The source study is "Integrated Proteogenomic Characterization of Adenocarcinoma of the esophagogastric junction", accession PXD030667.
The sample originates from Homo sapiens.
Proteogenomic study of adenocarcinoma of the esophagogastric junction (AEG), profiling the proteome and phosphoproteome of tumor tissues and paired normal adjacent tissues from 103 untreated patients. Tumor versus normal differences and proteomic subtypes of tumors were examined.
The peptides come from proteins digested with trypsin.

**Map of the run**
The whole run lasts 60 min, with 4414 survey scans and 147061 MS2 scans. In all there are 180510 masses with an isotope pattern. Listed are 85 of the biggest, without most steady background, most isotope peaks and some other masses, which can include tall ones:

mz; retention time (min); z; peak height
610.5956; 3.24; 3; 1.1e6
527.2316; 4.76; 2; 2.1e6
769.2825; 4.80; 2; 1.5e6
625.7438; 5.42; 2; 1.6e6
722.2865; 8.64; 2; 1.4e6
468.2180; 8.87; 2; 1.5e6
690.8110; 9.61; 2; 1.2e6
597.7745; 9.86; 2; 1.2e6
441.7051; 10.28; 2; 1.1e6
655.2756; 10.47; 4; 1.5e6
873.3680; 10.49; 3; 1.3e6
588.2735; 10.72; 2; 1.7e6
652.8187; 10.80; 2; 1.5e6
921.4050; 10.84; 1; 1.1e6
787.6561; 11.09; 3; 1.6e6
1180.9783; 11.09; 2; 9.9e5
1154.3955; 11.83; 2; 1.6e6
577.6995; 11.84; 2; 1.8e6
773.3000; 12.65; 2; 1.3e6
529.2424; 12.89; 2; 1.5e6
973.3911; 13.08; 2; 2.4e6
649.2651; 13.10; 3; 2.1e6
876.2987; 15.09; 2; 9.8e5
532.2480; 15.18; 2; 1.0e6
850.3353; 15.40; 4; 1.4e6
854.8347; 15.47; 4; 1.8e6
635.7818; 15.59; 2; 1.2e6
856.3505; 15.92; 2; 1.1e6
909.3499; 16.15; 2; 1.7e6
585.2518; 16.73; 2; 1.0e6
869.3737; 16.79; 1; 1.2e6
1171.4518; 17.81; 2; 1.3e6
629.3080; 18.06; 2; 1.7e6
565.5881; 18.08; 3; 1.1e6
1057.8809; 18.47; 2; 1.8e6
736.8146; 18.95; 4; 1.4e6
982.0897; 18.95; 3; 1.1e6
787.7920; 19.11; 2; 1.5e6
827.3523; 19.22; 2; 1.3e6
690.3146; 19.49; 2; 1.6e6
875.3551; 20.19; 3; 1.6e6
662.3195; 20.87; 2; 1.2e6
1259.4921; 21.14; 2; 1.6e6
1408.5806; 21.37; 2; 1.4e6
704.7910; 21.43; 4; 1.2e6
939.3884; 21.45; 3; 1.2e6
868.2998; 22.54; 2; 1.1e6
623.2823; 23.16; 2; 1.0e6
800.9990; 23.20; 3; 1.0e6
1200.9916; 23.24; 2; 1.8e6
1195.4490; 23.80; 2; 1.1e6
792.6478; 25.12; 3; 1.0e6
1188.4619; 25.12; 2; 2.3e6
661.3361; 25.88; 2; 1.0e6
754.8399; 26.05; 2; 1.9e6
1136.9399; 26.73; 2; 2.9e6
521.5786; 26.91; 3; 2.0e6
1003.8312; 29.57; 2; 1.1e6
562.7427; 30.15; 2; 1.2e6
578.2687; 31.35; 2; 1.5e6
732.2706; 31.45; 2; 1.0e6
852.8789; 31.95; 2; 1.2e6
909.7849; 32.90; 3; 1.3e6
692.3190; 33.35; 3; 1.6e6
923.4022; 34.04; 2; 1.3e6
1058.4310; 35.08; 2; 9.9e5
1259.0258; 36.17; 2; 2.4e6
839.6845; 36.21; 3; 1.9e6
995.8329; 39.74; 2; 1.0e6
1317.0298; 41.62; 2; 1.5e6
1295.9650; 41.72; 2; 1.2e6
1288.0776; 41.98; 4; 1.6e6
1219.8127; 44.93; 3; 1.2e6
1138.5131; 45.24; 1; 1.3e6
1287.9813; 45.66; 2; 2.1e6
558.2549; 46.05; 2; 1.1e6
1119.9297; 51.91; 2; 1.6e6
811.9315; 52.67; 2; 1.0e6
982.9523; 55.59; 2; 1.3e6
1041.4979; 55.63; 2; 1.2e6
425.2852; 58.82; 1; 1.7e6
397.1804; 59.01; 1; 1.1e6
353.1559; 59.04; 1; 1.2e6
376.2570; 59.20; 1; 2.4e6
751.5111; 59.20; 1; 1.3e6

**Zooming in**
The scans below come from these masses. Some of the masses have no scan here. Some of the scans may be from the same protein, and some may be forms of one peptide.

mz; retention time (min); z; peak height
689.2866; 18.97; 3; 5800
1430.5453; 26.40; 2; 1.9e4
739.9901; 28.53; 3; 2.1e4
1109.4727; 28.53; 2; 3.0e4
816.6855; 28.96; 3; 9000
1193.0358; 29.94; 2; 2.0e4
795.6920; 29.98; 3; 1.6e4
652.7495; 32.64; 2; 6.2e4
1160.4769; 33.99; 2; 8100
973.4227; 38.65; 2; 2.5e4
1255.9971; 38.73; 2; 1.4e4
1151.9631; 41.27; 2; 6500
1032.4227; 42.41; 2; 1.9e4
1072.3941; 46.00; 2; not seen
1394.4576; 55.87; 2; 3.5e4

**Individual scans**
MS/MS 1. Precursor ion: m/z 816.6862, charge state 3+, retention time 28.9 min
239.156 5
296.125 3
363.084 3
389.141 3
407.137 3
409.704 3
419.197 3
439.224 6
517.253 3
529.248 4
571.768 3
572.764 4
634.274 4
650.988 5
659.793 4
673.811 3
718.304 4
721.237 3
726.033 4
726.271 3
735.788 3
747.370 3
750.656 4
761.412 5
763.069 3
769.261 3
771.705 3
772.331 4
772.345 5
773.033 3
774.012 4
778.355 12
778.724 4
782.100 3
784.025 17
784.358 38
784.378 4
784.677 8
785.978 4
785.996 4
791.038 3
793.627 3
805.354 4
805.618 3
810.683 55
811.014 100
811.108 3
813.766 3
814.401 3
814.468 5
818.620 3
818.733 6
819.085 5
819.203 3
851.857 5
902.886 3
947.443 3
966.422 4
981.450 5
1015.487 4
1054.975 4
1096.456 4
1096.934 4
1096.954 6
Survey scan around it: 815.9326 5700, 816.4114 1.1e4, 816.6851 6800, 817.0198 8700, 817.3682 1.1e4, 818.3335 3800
Interpretation: QKDFDIAEQNES[+79.9663]SDEESLRK [uncertain, 45%]; or QKDFDIAEQNESS[+79.9663]DEESLRK [uncertain, 40%]
Source protein: DnaJ homolog subfamily C member 1 (DNAJC1, Q96KC8)
Fragment assignments under the best match: 409.704 is b7^2, 529.248 is b9-H2O^2, 634.274 is b5, 659.793 is b11^2, 747.370 is b6, 761.412 is y6, 784.025 is prec-H3PO4^3, 784.358 is prec-H3PO4^3 13C, 810.683 is prec-H2O^3, 811.014 is prec-NH3^3, 947.443 is b8, 1096.456 is y18^2, 1096.954 is y18^2 13C

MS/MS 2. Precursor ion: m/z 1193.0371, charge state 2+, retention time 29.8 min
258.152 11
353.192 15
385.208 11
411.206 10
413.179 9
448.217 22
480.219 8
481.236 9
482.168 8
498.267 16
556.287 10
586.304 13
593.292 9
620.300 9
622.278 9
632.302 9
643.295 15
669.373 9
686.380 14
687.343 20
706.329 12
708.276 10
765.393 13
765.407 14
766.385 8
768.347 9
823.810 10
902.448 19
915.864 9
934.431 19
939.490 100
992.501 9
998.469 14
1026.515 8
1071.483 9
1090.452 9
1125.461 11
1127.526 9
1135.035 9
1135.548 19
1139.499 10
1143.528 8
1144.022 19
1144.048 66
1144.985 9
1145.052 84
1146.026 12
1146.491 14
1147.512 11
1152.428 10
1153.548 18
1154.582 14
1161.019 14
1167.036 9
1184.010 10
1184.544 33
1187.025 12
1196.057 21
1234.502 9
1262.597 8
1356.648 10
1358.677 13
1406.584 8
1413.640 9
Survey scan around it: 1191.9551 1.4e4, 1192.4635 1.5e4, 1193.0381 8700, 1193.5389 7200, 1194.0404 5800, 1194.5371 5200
Interpretation: TRGS[+79.9663]PEPSPEAAADGPTVSPPER [uncertain, 45%]; or T[+79.9663]RGSPEPSPEAAADGPTVSPPER [outside chance, 10%]
Source protein: PDZ domain-containing protein MAGIX (MAGIX, Q9H6Y5), if the peptide is right
Fragment assignments under the best match: 258.152 is b2, 385.208 is int(PTVS), 481.236 is y4-NH3, 482.168 is b4, 498.267 is y4, 708.276 is b6, 939.490 is y9, 1144.048 is prec-H3PO4^2, 1184.544 is prec-NH3^2

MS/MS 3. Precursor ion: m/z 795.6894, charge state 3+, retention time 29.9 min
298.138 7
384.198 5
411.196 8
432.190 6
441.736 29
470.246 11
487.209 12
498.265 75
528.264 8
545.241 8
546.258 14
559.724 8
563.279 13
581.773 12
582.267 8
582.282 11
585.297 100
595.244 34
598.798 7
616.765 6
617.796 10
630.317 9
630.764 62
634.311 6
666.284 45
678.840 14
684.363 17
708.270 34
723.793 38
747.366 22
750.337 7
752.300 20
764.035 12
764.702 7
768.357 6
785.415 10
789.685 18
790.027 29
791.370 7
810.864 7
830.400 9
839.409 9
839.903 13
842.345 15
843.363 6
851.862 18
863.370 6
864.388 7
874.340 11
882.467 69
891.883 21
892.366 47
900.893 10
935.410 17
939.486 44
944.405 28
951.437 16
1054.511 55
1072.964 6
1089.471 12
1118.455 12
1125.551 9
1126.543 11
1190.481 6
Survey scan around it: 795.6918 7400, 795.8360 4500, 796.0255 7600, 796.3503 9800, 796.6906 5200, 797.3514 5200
Interpretation: TRGS[+79.9663]PEPSPEAAADGPTVSPPER [probable, 90%]; or T[+79.9663]RGSPEPSPEAAADGPTVSPPER [outside chance, 5%]
Source protein: PDZ domain-containing protein MAGIX (MAGIX, Q9H6Y5)
Fragment assignments under the best match: 298.138 is int(PEA), 384.198 is b4-H3PO4, 441.736 is y8^2, 470.246 is y9^2, 498.265 is y4, 546.258 is b11-H3PO4^2, 559.724 is b10^2, 563.279 is y11^2, 581.773 is b12-H3PO4^2, 585.297 is y5, 595.244 is b11^2, 598.798 is y12^2, 630.764 is b12^2, 634.311 is y13^2, 666.284 is b13^2, 684.363 is y6, 708.270 is b6, 723.793 is b14^2, 747.366 is y15^2, 752.300 is b15^2, 785.415 is y7, 789.685 is prec-H2O^3, 790.027 is prec-NH3^3, 830.400 is y17-H2O^2, 839.409 is y17^2, 839.903 is y17^2 13C, 842.345 is b17-H2O^2, 874.340 is b8-H2O, 882.467 is y8, 891.883 is b18-H2O^2, 892.366 is b8, 900.893 is b18^2, 935.410 is b19-H2O^2, 939.486 is y9, 944.405 is b19^2, 1054.511 is y10, 1118.455 is b10, 1125.551 is y11

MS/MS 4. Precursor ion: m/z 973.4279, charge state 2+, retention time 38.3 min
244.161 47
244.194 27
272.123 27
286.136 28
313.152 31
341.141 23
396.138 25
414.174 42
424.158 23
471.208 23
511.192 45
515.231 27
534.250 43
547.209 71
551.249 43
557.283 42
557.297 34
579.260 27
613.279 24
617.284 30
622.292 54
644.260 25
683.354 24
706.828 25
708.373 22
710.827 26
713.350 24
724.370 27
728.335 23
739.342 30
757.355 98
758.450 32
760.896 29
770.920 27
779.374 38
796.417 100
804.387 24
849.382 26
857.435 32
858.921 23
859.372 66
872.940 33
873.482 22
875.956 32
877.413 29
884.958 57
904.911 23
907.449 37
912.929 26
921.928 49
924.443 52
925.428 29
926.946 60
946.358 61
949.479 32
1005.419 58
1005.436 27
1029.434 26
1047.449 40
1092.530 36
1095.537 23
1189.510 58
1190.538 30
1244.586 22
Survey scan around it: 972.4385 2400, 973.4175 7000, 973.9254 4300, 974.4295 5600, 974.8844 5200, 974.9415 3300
Interpretation: MGPSSSPIPSPSPS[+79.9663]PTDPK [favoured, 75%]; or MGPSSSPIPSPS[+79.9663]PSPTDPK [outside chance, 15%]
Source protein: Protein kinase C gamma type (PRKCG, P05129)
Fragment assignments under the best match: 244.161 is y2, 272.123 is int(PSS), 547.209 is b6, 557.297 is y5, 644.260 is b7, 739.342 is b8-H2O, 757.355 is b8, 858.921 is y18-H3PO4^2, 907.449 is y9-H3PO4, 924.443 is prec-H3PO4^2, 1005.436 is y9, 1189.510 is y11

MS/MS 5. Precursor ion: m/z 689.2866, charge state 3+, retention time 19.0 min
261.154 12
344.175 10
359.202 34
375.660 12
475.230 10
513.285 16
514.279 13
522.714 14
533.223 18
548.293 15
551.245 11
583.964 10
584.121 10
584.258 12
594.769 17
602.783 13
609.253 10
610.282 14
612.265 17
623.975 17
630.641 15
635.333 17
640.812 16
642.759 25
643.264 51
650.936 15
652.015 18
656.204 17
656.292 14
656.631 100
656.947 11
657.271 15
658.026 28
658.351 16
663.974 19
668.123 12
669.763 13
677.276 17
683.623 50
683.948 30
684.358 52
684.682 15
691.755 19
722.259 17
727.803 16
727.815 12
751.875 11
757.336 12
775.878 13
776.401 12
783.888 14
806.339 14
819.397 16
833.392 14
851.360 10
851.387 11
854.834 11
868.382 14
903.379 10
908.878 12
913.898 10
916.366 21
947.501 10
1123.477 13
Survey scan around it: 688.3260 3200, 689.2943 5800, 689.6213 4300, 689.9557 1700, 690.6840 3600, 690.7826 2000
Interpretation: no peptide assigned

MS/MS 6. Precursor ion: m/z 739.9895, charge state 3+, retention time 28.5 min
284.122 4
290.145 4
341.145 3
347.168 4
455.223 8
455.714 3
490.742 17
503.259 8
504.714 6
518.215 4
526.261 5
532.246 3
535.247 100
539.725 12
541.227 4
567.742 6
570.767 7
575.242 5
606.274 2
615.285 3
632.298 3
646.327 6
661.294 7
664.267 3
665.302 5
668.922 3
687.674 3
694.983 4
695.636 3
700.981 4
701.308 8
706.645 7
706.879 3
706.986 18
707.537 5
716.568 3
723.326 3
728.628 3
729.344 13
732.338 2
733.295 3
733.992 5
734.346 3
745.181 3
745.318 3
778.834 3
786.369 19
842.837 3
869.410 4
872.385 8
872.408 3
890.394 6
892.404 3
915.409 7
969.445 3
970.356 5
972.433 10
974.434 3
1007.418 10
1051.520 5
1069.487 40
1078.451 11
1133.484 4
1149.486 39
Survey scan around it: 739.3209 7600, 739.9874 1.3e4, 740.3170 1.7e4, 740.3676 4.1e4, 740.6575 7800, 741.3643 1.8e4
Interpretation: S[+79.9663]LPREESAGAAPGEGPEGVDGR [uncertain, 60%]; or SLPREES[+79.9663]AGAAPGEGPEGVDGR [outside chance, 35%]
Source protein: 1-phosphatidylinositol 4,5-bisphosphate phosphodiesterase beta-2 (PLCB2, Q00722)
Fragment assignments under the best match: 284.122 is int(PGE), 341.145 is int(PGEG), 347.168 is y3, 455.223 is b9-H3PO4^2, 490.742 is b10-H3PO4^2, 503.259 is y5, 526.261 is b11-H3PO4^2, 535.247 is y11^2, 539.725 is b10^2, 570.767 is y12^2, 575.242 is b11^2, 606.274 is y13^2, 632.298 is y6, 661.294 is y15-H2O^2, 729.344 is y7, 733.992 is prec-H2O^3, 745.318 is b15^2, 786.369 is y8, 915.409 is y9, 969.445 is y20^2, 972.433 is y10, 1007.418 is b9, 1051.520 is b11-H3PO4, 1069.487 is y11, 1078.451 is b10, 1149.486 is b11

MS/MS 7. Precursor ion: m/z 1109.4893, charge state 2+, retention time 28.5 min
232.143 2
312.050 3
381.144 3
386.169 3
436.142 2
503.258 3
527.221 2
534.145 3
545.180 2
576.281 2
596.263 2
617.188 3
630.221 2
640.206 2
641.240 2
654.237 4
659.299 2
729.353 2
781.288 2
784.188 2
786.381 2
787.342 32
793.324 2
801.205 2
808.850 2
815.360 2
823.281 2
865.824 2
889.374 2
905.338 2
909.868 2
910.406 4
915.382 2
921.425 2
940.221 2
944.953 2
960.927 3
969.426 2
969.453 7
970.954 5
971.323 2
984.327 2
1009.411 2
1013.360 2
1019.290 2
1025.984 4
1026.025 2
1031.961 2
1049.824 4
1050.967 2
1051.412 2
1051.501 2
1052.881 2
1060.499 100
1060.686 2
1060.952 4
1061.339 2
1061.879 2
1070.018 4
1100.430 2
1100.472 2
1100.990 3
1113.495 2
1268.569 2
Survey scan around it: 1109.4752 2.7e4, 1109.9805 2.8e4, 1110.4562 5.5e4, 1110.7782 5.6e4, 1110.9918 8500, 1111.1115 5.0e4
Interpretation: S[+79.9663]LPREESAGAAPGEGPEGVDGR [probable, 90%]
Source protein: 1-phosphatidylinositol 4,5-bisphosphate phosphodiesterase beta-2 (PLCB2, Q00722)
Fragment assignments: 232.143 is y2, 503.258 is y5, 729.353 is y7, 786.381 is y8, 944.953 is b20-H3PO4^2, 960.927 is y20-NH3^2, 969.453 is y20^2, 1025.984 is y21^2, 1051.501 is b11-H3PO4, 1060.499 is prec-H3PO4^2, 1100.472 is prec-H2O^2, 1100.990 is prec-NH3^2, 1268.569 is y14

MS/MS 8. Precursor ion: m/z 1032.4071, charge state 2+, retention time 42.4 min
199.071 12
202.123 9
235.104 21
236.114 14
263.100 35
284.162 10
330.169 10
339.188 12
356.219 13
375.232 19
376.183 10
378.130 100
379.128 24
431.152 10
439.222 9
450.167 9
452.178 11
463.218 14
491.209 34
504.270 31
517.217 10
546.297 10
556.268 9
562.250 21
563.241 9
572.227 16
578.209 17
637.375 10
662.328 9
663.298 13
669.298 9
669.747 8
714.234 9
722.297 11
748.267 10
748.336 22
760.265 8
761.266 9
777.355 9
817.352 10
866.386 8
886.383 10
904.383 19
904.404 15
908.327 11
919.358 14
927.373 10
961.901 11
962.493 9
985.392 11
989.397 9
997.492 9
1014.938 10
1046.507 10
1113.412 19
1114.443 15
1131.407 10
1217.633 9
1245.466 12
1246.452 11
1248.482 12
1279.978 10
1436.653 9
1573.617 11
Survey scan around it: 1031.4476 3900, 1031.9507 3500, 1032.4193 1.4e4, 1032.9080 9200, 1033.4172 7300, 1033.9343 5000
Interpretation: DFDIAEQNESS[+79.9663]DEESLR [probable, 85%]; or DFDIAEQNES[+79.9663]SDEESLR [outside chance, 10%]
Source protein: DnaJ homolog subfamily C member 1 (DNAJC1, Q96KC8)
Fragment assignments under the best match: 235.104 is a2, 263.100 is b2, 375.232 is y3, 376.183 is int(FDI), 378.130 is b3, 463.218 is a4, 491.209 is b4, 504.270 is y4, 517.217 is y9-H3PO4^2, 562.250 is b5, 748.336 is y6, 817.352 is y7-H3PO4, 904.404 is y8-H3PO4, 1113.412 is y9-H2O, 1131.407 is y9, 1245.466 is y10, 1573.617 is y13

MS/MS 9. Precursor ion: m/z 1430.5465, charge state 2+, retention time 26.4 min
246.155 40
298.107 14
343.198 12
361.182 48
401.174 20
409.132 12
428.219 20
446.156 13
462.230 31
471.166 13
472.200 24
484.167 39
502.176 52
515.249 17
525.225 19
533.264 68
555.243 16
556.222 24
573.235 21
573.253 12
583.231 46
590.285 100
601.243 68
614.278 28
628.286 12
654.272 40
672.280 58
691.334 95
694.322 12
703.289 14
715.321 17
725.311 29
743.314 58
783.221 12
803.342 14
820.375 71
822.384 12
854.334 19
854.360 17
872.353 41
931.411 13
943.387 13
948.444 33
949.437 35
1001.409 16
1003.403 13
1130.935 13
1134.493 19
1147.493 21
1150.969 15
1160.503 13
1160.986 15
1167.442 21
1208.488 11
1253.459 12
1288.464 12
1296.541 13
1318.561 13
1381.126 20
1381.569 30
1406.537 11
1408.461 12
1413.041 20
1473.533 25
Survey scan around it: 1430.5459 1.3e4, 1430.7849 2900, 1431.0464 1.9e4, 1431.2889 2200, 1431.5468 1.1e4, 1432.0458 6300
Interpretation: EDAEGVAAEEEQEGDS[+79.9663]GEQETGATDAR [secure, 99%]
Source protein: DnaJ homolog subfamily C member 1 (DNAJC1, Q96KC8)
Fragment assignments: 246.155 is y2, 298.107 is b3-H2O, 361.182 is y3, 462.230 is y4, 484.167 is b5-H2O, 502.176 is b5, 515.249 is y5-H2O, 533.264 is y5, 573.253 is y6-NH3, 583.231 is b6-H2O, 590.285 is y6, 601.243 is b6, 654.272 is b7-H2O, 672.280 is b7, 691.334 is y7, 715.321 is a8, 725.311 is b8-H2O, 743.314 is b8, 803.342 is y8-NH3, 820.375 is y8, 854.360 is b9-H2O, 872.353 is b9, 931.411 is y9-NH3, 948.444 is y9, 1001.409 is b10, 1134.493 is y11, 1208.488 is y23^2, 1318.561 is y13-H3PO4, 1381.569 is prec-H3PO4^2, 1473.533 is y14

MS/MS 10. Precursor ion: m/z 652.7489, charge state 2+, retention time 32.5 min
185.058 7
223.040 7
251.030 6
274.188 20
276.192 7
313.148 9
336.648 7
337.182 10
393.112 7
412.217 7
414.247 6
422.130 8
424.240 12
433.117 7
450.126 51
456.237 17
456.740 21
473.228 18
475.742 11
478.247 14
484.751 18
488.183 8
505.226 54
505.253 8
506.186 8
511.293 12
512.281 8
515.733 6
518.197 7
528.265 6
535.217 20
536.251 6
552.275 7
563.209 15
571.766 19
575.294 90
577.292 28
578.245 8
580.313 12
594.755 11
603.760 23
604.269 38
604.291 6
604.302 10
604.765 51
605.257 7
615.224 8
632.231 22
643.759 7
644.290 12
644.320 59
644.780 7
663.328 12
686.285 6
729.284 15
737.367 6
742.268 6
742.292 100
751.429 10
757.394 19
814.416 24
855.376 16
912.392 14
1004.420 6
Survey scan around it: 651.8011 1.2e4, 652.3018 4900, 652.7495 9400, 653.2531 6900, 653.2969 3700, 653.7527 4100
Interpretation: DSVTC[+57.0215]S[+79.9663]PGM[+15.9949]VR [probable, 90%]
Source protein: DnaJ homolog subfamily C member 1 (DNAJC1, Q96KC8)
Fragment assignments: 274.188 is y2, 478.247 is y4, 511.293 is y5-CH4SO, 535.217 is a5, 563.209 is b5, 575.294 is y5, 603.760 is prec-H3PO4^2, 632.231 is b6-H3PO4, 644.320 is y6-H3PO4, 729.284 is b7-H3PO4, 742.292 is y6

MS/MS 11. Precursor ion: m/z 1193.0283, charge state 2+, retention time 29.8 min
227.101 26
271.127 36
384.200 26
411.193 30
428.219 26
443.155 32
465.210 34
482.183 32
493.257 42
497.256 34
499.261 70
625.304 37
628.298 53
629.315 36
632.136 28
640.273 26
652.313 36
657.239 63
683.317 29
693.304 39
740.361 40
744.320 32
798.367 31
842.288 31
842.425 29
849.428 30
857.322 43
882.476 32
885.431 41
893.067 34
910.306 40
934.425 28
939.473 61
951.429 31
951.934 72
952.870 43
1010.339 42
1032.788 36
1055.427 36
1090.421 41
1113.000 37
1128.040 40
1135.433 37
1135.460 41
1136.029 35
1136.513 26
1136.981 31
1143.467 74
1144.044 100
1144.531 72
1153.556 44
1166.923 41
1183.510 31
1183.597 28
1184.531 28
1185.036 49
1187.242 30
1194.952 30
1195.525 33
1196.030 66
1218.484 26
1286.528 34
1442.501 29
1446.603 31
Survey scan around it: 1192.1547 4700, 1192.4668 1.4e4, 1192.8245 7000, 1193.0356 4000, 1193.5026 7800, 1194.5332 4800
Interpretation: TRGSPEPS[+79.9663]PEAAADGPTVSPPER [uncertain, 40%]; or TRGS[+79.9663]PEPSPEAAADGPTVSPPER [outside chance, 20%]
Source protein: PDZ domain-containing protein MAGIX (MAGIX, Q9H6Y5), if the peptide is right
Fragment assignments under the best match: 384.200 is b4-H2O, 499.261 is b5, 625.304 is y13-H2O^2, 628.298 is b6, 882.476 is y8, 939.473 is y9, 1144.044 is prec-H3PO4^2, 1184.531 is prec-NH3^2, 1185.036 is prec-NH3^2 13C, 1446.603 is b14

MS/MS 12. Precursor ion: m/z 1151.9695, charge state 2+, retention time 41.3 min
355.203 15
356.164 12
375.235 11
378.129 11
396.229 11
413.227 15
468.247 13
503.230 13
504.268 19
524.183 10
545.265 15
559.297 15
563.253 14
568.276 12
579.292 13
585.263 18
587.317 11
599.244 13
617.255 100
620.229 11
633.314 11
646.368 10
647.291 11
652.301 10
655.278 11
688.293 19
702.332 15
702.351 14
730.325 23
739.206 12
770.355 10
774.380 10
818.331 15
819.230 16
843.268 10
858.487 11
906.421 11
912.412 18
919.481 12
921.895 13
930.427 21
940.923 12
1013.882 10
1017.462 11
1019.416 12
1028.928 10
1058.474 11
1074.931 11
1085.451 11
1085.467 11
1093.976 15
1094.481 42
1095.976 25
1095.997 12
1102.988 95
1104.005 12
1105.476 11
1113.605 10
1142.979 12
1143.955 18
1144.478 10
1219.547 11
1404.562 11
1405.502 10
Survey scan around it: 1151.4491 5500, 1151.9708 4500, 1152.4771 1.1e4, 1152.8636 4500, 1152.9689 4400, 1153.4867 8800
Compared with scan 8, the neutral mass is about 239.12 Da heavier. Recurring here: that scan's y3 and y4. Shifted by that mass: that scan's b3 to 617.255 (b5 here).
Interpretation: [-17.0265]-QKDFDIAEQNESS[+79.9663]DEESLR [uncertain, 55%]; or [-17.0265]-QKDFDIAEQNES[+79.9663]SDEESLR [outside chance, 35%]
Source protein: DnaJ homolog subfamily C member 1 (DNAJC1, Q96KC8)
Fragment assignments under the best match: 375.235 is y3, 378.129 is int(DFD), 504.268 is y4, 599.244 is b5-H2O, 617.255 is b5, 633.314 is y5, 730.325 is y6-H2O, 912.412 is b8-H2O, 930.427 is b8, 1058.474 is b9, 1102.988 is prec-H3PO4^2, 1142.979 is prec-H2O^2, 1404.562 is y12-H3PO4

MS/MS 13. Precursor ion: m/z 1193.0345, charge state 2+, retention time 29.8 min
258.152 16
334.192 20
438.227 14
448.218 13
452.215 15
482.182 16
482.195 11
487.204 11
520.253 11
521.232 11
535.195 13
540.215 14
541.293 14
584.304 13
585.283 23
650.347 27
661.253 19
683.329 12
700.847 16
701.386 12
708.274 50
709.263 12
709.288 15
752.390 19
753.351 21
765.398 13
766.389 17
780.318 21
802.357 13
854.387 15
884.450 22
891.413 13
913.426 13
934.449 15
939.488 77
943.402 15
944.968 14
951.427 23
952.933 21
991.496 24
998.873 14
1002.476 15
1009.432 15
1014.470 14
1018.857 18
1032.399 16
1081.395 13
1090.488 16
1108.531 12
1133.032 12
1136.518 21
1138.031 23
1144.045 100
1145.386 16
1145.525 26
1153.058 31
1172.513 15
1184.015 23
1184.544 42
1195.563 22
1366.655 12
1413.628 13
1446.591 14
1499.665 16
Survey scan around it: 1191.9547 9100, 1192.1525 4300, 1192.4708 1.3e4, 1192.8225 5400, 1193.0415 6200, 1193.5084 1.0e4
Interpretation: TRGS[+79.9663]PEPSPEAAADGPTVSPPER [uncertain, 55%]
Source protein: PDZ domain-containing protein MAGIX (MAGIX, Q9H6Y5), if the peptide is right
Fragment assignments: 258.152 is b2, 482.182 is b4, 708.274 is b6, 802.357 is b17-H3PO4^2, 939.488 is y9, 1108.531 is y11-NH3, 1144.045 is prec-H3PO4^2, 1184.015 is prec-H2O^2, 1184.544 is prec-NH3^2, 1446.591 is b14

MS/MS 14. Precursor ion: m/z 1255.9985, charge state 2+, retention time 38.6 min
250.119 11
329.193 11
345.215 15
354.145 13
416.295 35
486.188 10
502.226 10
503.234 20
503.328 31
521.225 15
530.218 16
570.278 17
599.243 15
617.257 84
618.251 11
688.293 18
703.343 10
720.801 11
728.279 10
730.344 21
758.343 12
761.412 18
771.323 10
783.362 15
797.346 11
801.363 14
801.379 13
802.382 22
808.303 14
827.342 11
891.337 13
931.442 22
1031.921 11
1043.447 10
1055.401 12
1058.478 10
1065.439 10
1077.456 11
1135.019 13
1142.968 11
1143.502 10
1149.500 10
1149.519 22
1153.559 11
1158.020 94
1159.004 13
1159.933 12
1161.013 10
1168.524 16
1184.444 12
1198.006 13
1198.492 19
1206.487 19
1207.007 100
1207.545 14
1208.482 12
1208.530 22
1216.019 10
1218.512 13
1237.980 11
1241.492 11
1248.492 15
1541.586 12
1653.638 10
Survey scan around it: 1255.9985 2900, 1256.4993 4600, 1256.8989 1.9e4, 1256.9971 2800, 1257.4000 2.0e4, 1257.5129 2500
Interpretation: [-17.0265]-QKDFDIAEQNES[+79.9663]S[+79.9663]DEESLRK [secure, 98%]
Source protein: DnaJ homolog subfamily C member 1 (DNAJC1, Q96KC8)
Fragment assignments: 416.295 is y3, 502.226 is b4, 503.328 is y4, 599.243 is b5-H2O, 617.257 is b5, 730.344 is b6, 761.412 is y6, 783.362 is b7-H2O, 801.379 is b7, 891.337 is y14^2, 1043.447 is y8, 1058.478 is b9, 1207.007 is prec-H3PO4^2, 1241.492 is y10-H3PO4

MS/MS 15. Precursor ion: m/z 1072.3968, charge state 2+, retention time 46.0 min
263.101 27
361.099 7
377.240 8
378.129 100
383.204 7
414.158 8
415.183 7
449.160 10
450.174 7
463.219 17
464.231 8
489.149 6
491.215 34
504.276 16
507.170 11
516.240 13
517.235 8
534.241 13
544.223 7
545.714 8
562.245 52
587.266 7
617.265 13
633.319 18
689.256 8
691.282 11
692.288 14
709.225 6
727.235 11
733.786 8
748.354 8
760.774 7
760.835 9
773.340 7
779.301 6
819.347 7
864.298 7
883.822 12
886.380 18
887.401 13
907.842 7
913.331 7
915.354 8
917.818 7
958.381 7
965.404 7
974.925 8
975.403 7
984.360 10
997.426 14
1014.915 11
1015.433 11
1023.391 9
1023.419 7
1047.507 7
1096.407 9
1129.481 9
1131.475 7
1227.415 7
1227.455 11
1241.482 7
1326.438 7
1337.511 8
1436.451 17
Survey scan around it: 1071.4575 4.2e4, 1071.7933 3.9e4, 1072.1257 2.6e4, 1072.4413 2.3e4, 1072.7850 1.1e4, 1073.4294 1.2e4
Relative to scan 8, this peptide measures about 79.98 Da heavier. Recurring here: scan 8's b2, b3, b4, b5, y4 and y6.
Interpretation: DFDIAEQNES[+79.9663]S[+79.9663]DEESLR [secure, 99%]
Source protein: DnaJ homolog subfamily C member 1 (DNAJC1, Q96KC8)
Fragment assignments: 263.101 is b2, 378.129 is b3, 463.219 is a4, 491.215 is b4, 504.276 is y4, 562.245 is b5, 633.319 is y5, 691.282 is b6, 727.235 is y11^2, 748.354 is y6, 819.347 is b7, 883.822 is y14^2, 915.354 is y7, 984.360 is y8-H3PO4, 1023.391 is prec-H3PO4^2, 1131.475 is b10-H3PO4, 1227.455 is y10-H3PO4, 1436.451 is y11-NH3

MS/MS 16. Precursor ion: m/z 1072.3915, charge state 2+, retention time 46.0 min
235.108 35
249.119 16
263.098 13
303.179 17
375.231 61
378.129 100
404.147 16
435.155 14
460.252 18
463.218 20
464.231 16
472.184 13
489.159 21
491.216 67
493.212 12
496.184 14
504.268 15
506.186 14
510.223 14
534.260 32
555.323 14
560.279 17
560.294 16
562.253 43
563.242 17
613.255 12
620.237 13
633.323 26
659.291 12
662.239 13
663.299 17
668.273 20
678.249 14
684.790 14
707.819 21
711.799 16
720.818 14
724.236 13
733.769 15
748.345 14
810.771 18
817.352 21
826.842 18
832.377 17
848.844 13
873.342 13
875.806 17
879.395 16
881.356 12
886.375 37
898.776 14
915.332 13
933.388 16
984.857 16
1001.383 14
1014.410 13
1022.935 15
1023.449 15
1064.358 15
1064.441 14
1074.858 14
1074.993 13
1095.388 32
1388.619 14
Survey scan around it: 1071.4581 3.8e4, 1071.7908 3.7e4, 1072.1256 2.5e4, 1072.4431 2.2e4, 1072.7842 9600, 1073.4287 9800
Same precursor as scan 15 and at about the same time. Shared peaks include scan 15's b2, b3, b4, b5, y4, y5 and y6.
Interpretation: DFDIAEQNES[+79.9663]S[+79.9663]DEESLR [secure, 99%]
Source protein: DnaJ homolog subfamily C member 1 (DNAJC1, Q96KC8)
Fragment assignments: 235.108 is a2, 263.098 is b2, 375.231 is y3, 378.129 is b3, 463.218 is a4, 491.216 is b4, 504.268 is y4, 562.253 is b5, 633.323 is y5, 678.249 is y11-H3PO4^2, 748.345 is y6, 817.352 is y7-H3PO4, 915.332 is y7, 933.388 is b8

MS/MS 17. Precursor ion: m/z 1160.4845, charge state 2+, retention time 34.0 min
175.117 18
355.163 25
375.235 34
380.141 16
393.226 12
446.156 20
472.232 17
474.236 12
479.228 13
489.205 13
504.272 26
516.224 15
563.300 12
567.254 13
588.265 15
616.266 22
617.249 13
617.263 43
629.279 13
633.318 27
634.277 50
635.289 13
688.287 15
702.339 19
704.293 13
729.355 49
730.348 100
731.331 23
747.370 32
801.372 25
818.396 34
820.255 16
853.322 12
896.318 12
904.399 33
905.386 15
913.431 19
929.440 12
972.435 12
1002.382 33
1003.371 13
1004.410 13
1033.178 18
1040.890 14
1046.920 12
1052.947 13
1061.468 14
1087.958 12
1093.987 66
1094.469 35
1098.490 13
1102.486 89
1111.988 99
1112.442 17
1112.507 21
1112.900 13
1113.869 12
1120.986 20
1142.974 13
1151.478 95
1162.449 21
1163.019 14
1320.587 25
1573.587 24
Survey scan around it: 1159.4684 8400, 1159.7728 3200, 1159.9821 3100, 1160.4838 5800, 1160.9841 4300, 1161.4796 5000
Against scan 16, the neutral mass is about 176.19 Da heavier. Recurring here: that scan's y3, y4 and y5.
Interpretation: QKDFDIAEQNESS[+79.9663]DEESLR [uncertain, 50%]; or QKDFDIAEQNES[+79.9663]SDEESLR [uncertain, 40%]
Source protein: DnaJ homolog subfamily C member 1 (DNAJC1, Q96KC8)
Fragment assignments under the best match: 175.117 is y1, 355.163 is b3-NH3, 375.235 is y3, 504.272 is y4, 616.266 is b5-H2O, 617.249 is b5-NH3, 633.318 is y5, 634.277 is b5, 729.355 is b6-H2O, 747.370 is b6, 801.372 is b7-NH3, 818.396 is b7, 904.399 is y8-H3PO4, 929.440 is b8-H2O, 1002.382 is y8, 1151.478 is prec-H2O^2, 1573.587 is y13

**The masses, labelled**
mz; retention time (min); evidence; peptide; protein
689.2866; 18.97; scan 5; no label; -
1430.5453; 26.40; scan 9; EDAEGVAAEEEQEGDS[+79.9663]GEQETGATDAR; DNAJC1
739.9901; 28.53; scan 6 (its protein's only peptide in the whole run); S[+79.9663]LPREESAGAAPGEGPEGVDGR (site uncertain); PLCB2 (rests on one peptide)
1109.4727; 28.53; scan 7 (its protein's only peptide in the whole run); S[+79.9663]LPREESAGAAPGEGPEGVDGR; PLCB2 (rests on one peptide)
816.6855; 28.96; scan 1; QKDFDIAEQNES[+79.9663]SDEESLRK (site uncertain); DNAJC1
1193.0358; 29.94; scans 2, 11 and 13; TRGS[+79.9663]PEPSPEAAADGPTVSPPER (uncertain); MAGIX, if the peptide is right
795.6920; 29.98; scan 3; TRGS[+79.9663]PEPSPEAAADGPTVSPPER (site uncertain); MAGIX
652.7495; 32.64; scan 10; DSVTC[+57.0215]S[+79.9663]PGM[+15.9949]VR; DNAJC1
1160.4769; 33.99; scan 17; QKDFDIAEQNESS[+79.9663]DEESLR (site uncertain); DNAJC1
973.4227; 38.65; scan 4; MGPSSSPIPSPSPS[+79.9663]PTDPK (site uncertain); PRKCG
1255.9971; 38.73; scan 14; [-17.0265]-QKDFDIAEQNES[+79.9663]S[+79.9663]DEESLRK; DNAJC1
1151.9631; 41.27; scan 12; [-17.0265]-QKDFDIAEQNESS[+79.9663]DEESLR (site uncertain); DNAJC1
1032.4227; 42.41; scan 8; DFDIAEQNESS[+79.9663]DEESLR (site uncertain); DNAJC1
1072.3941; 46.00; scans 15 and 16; DFDIAEQNES[+79.9663]S[+79.9663]DEESLR; DNAJC1
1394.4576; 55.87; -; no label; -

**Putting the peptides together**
- Scans 1, 8, 9, 10, 12, 14, 15, 16 and 17: 5 peptides of DnaJ homolog subfamily C member 1 (DNAJC1, Q96KC8). These scans cover residues 376-386, 415-441 and 468-487 of its 554 residues.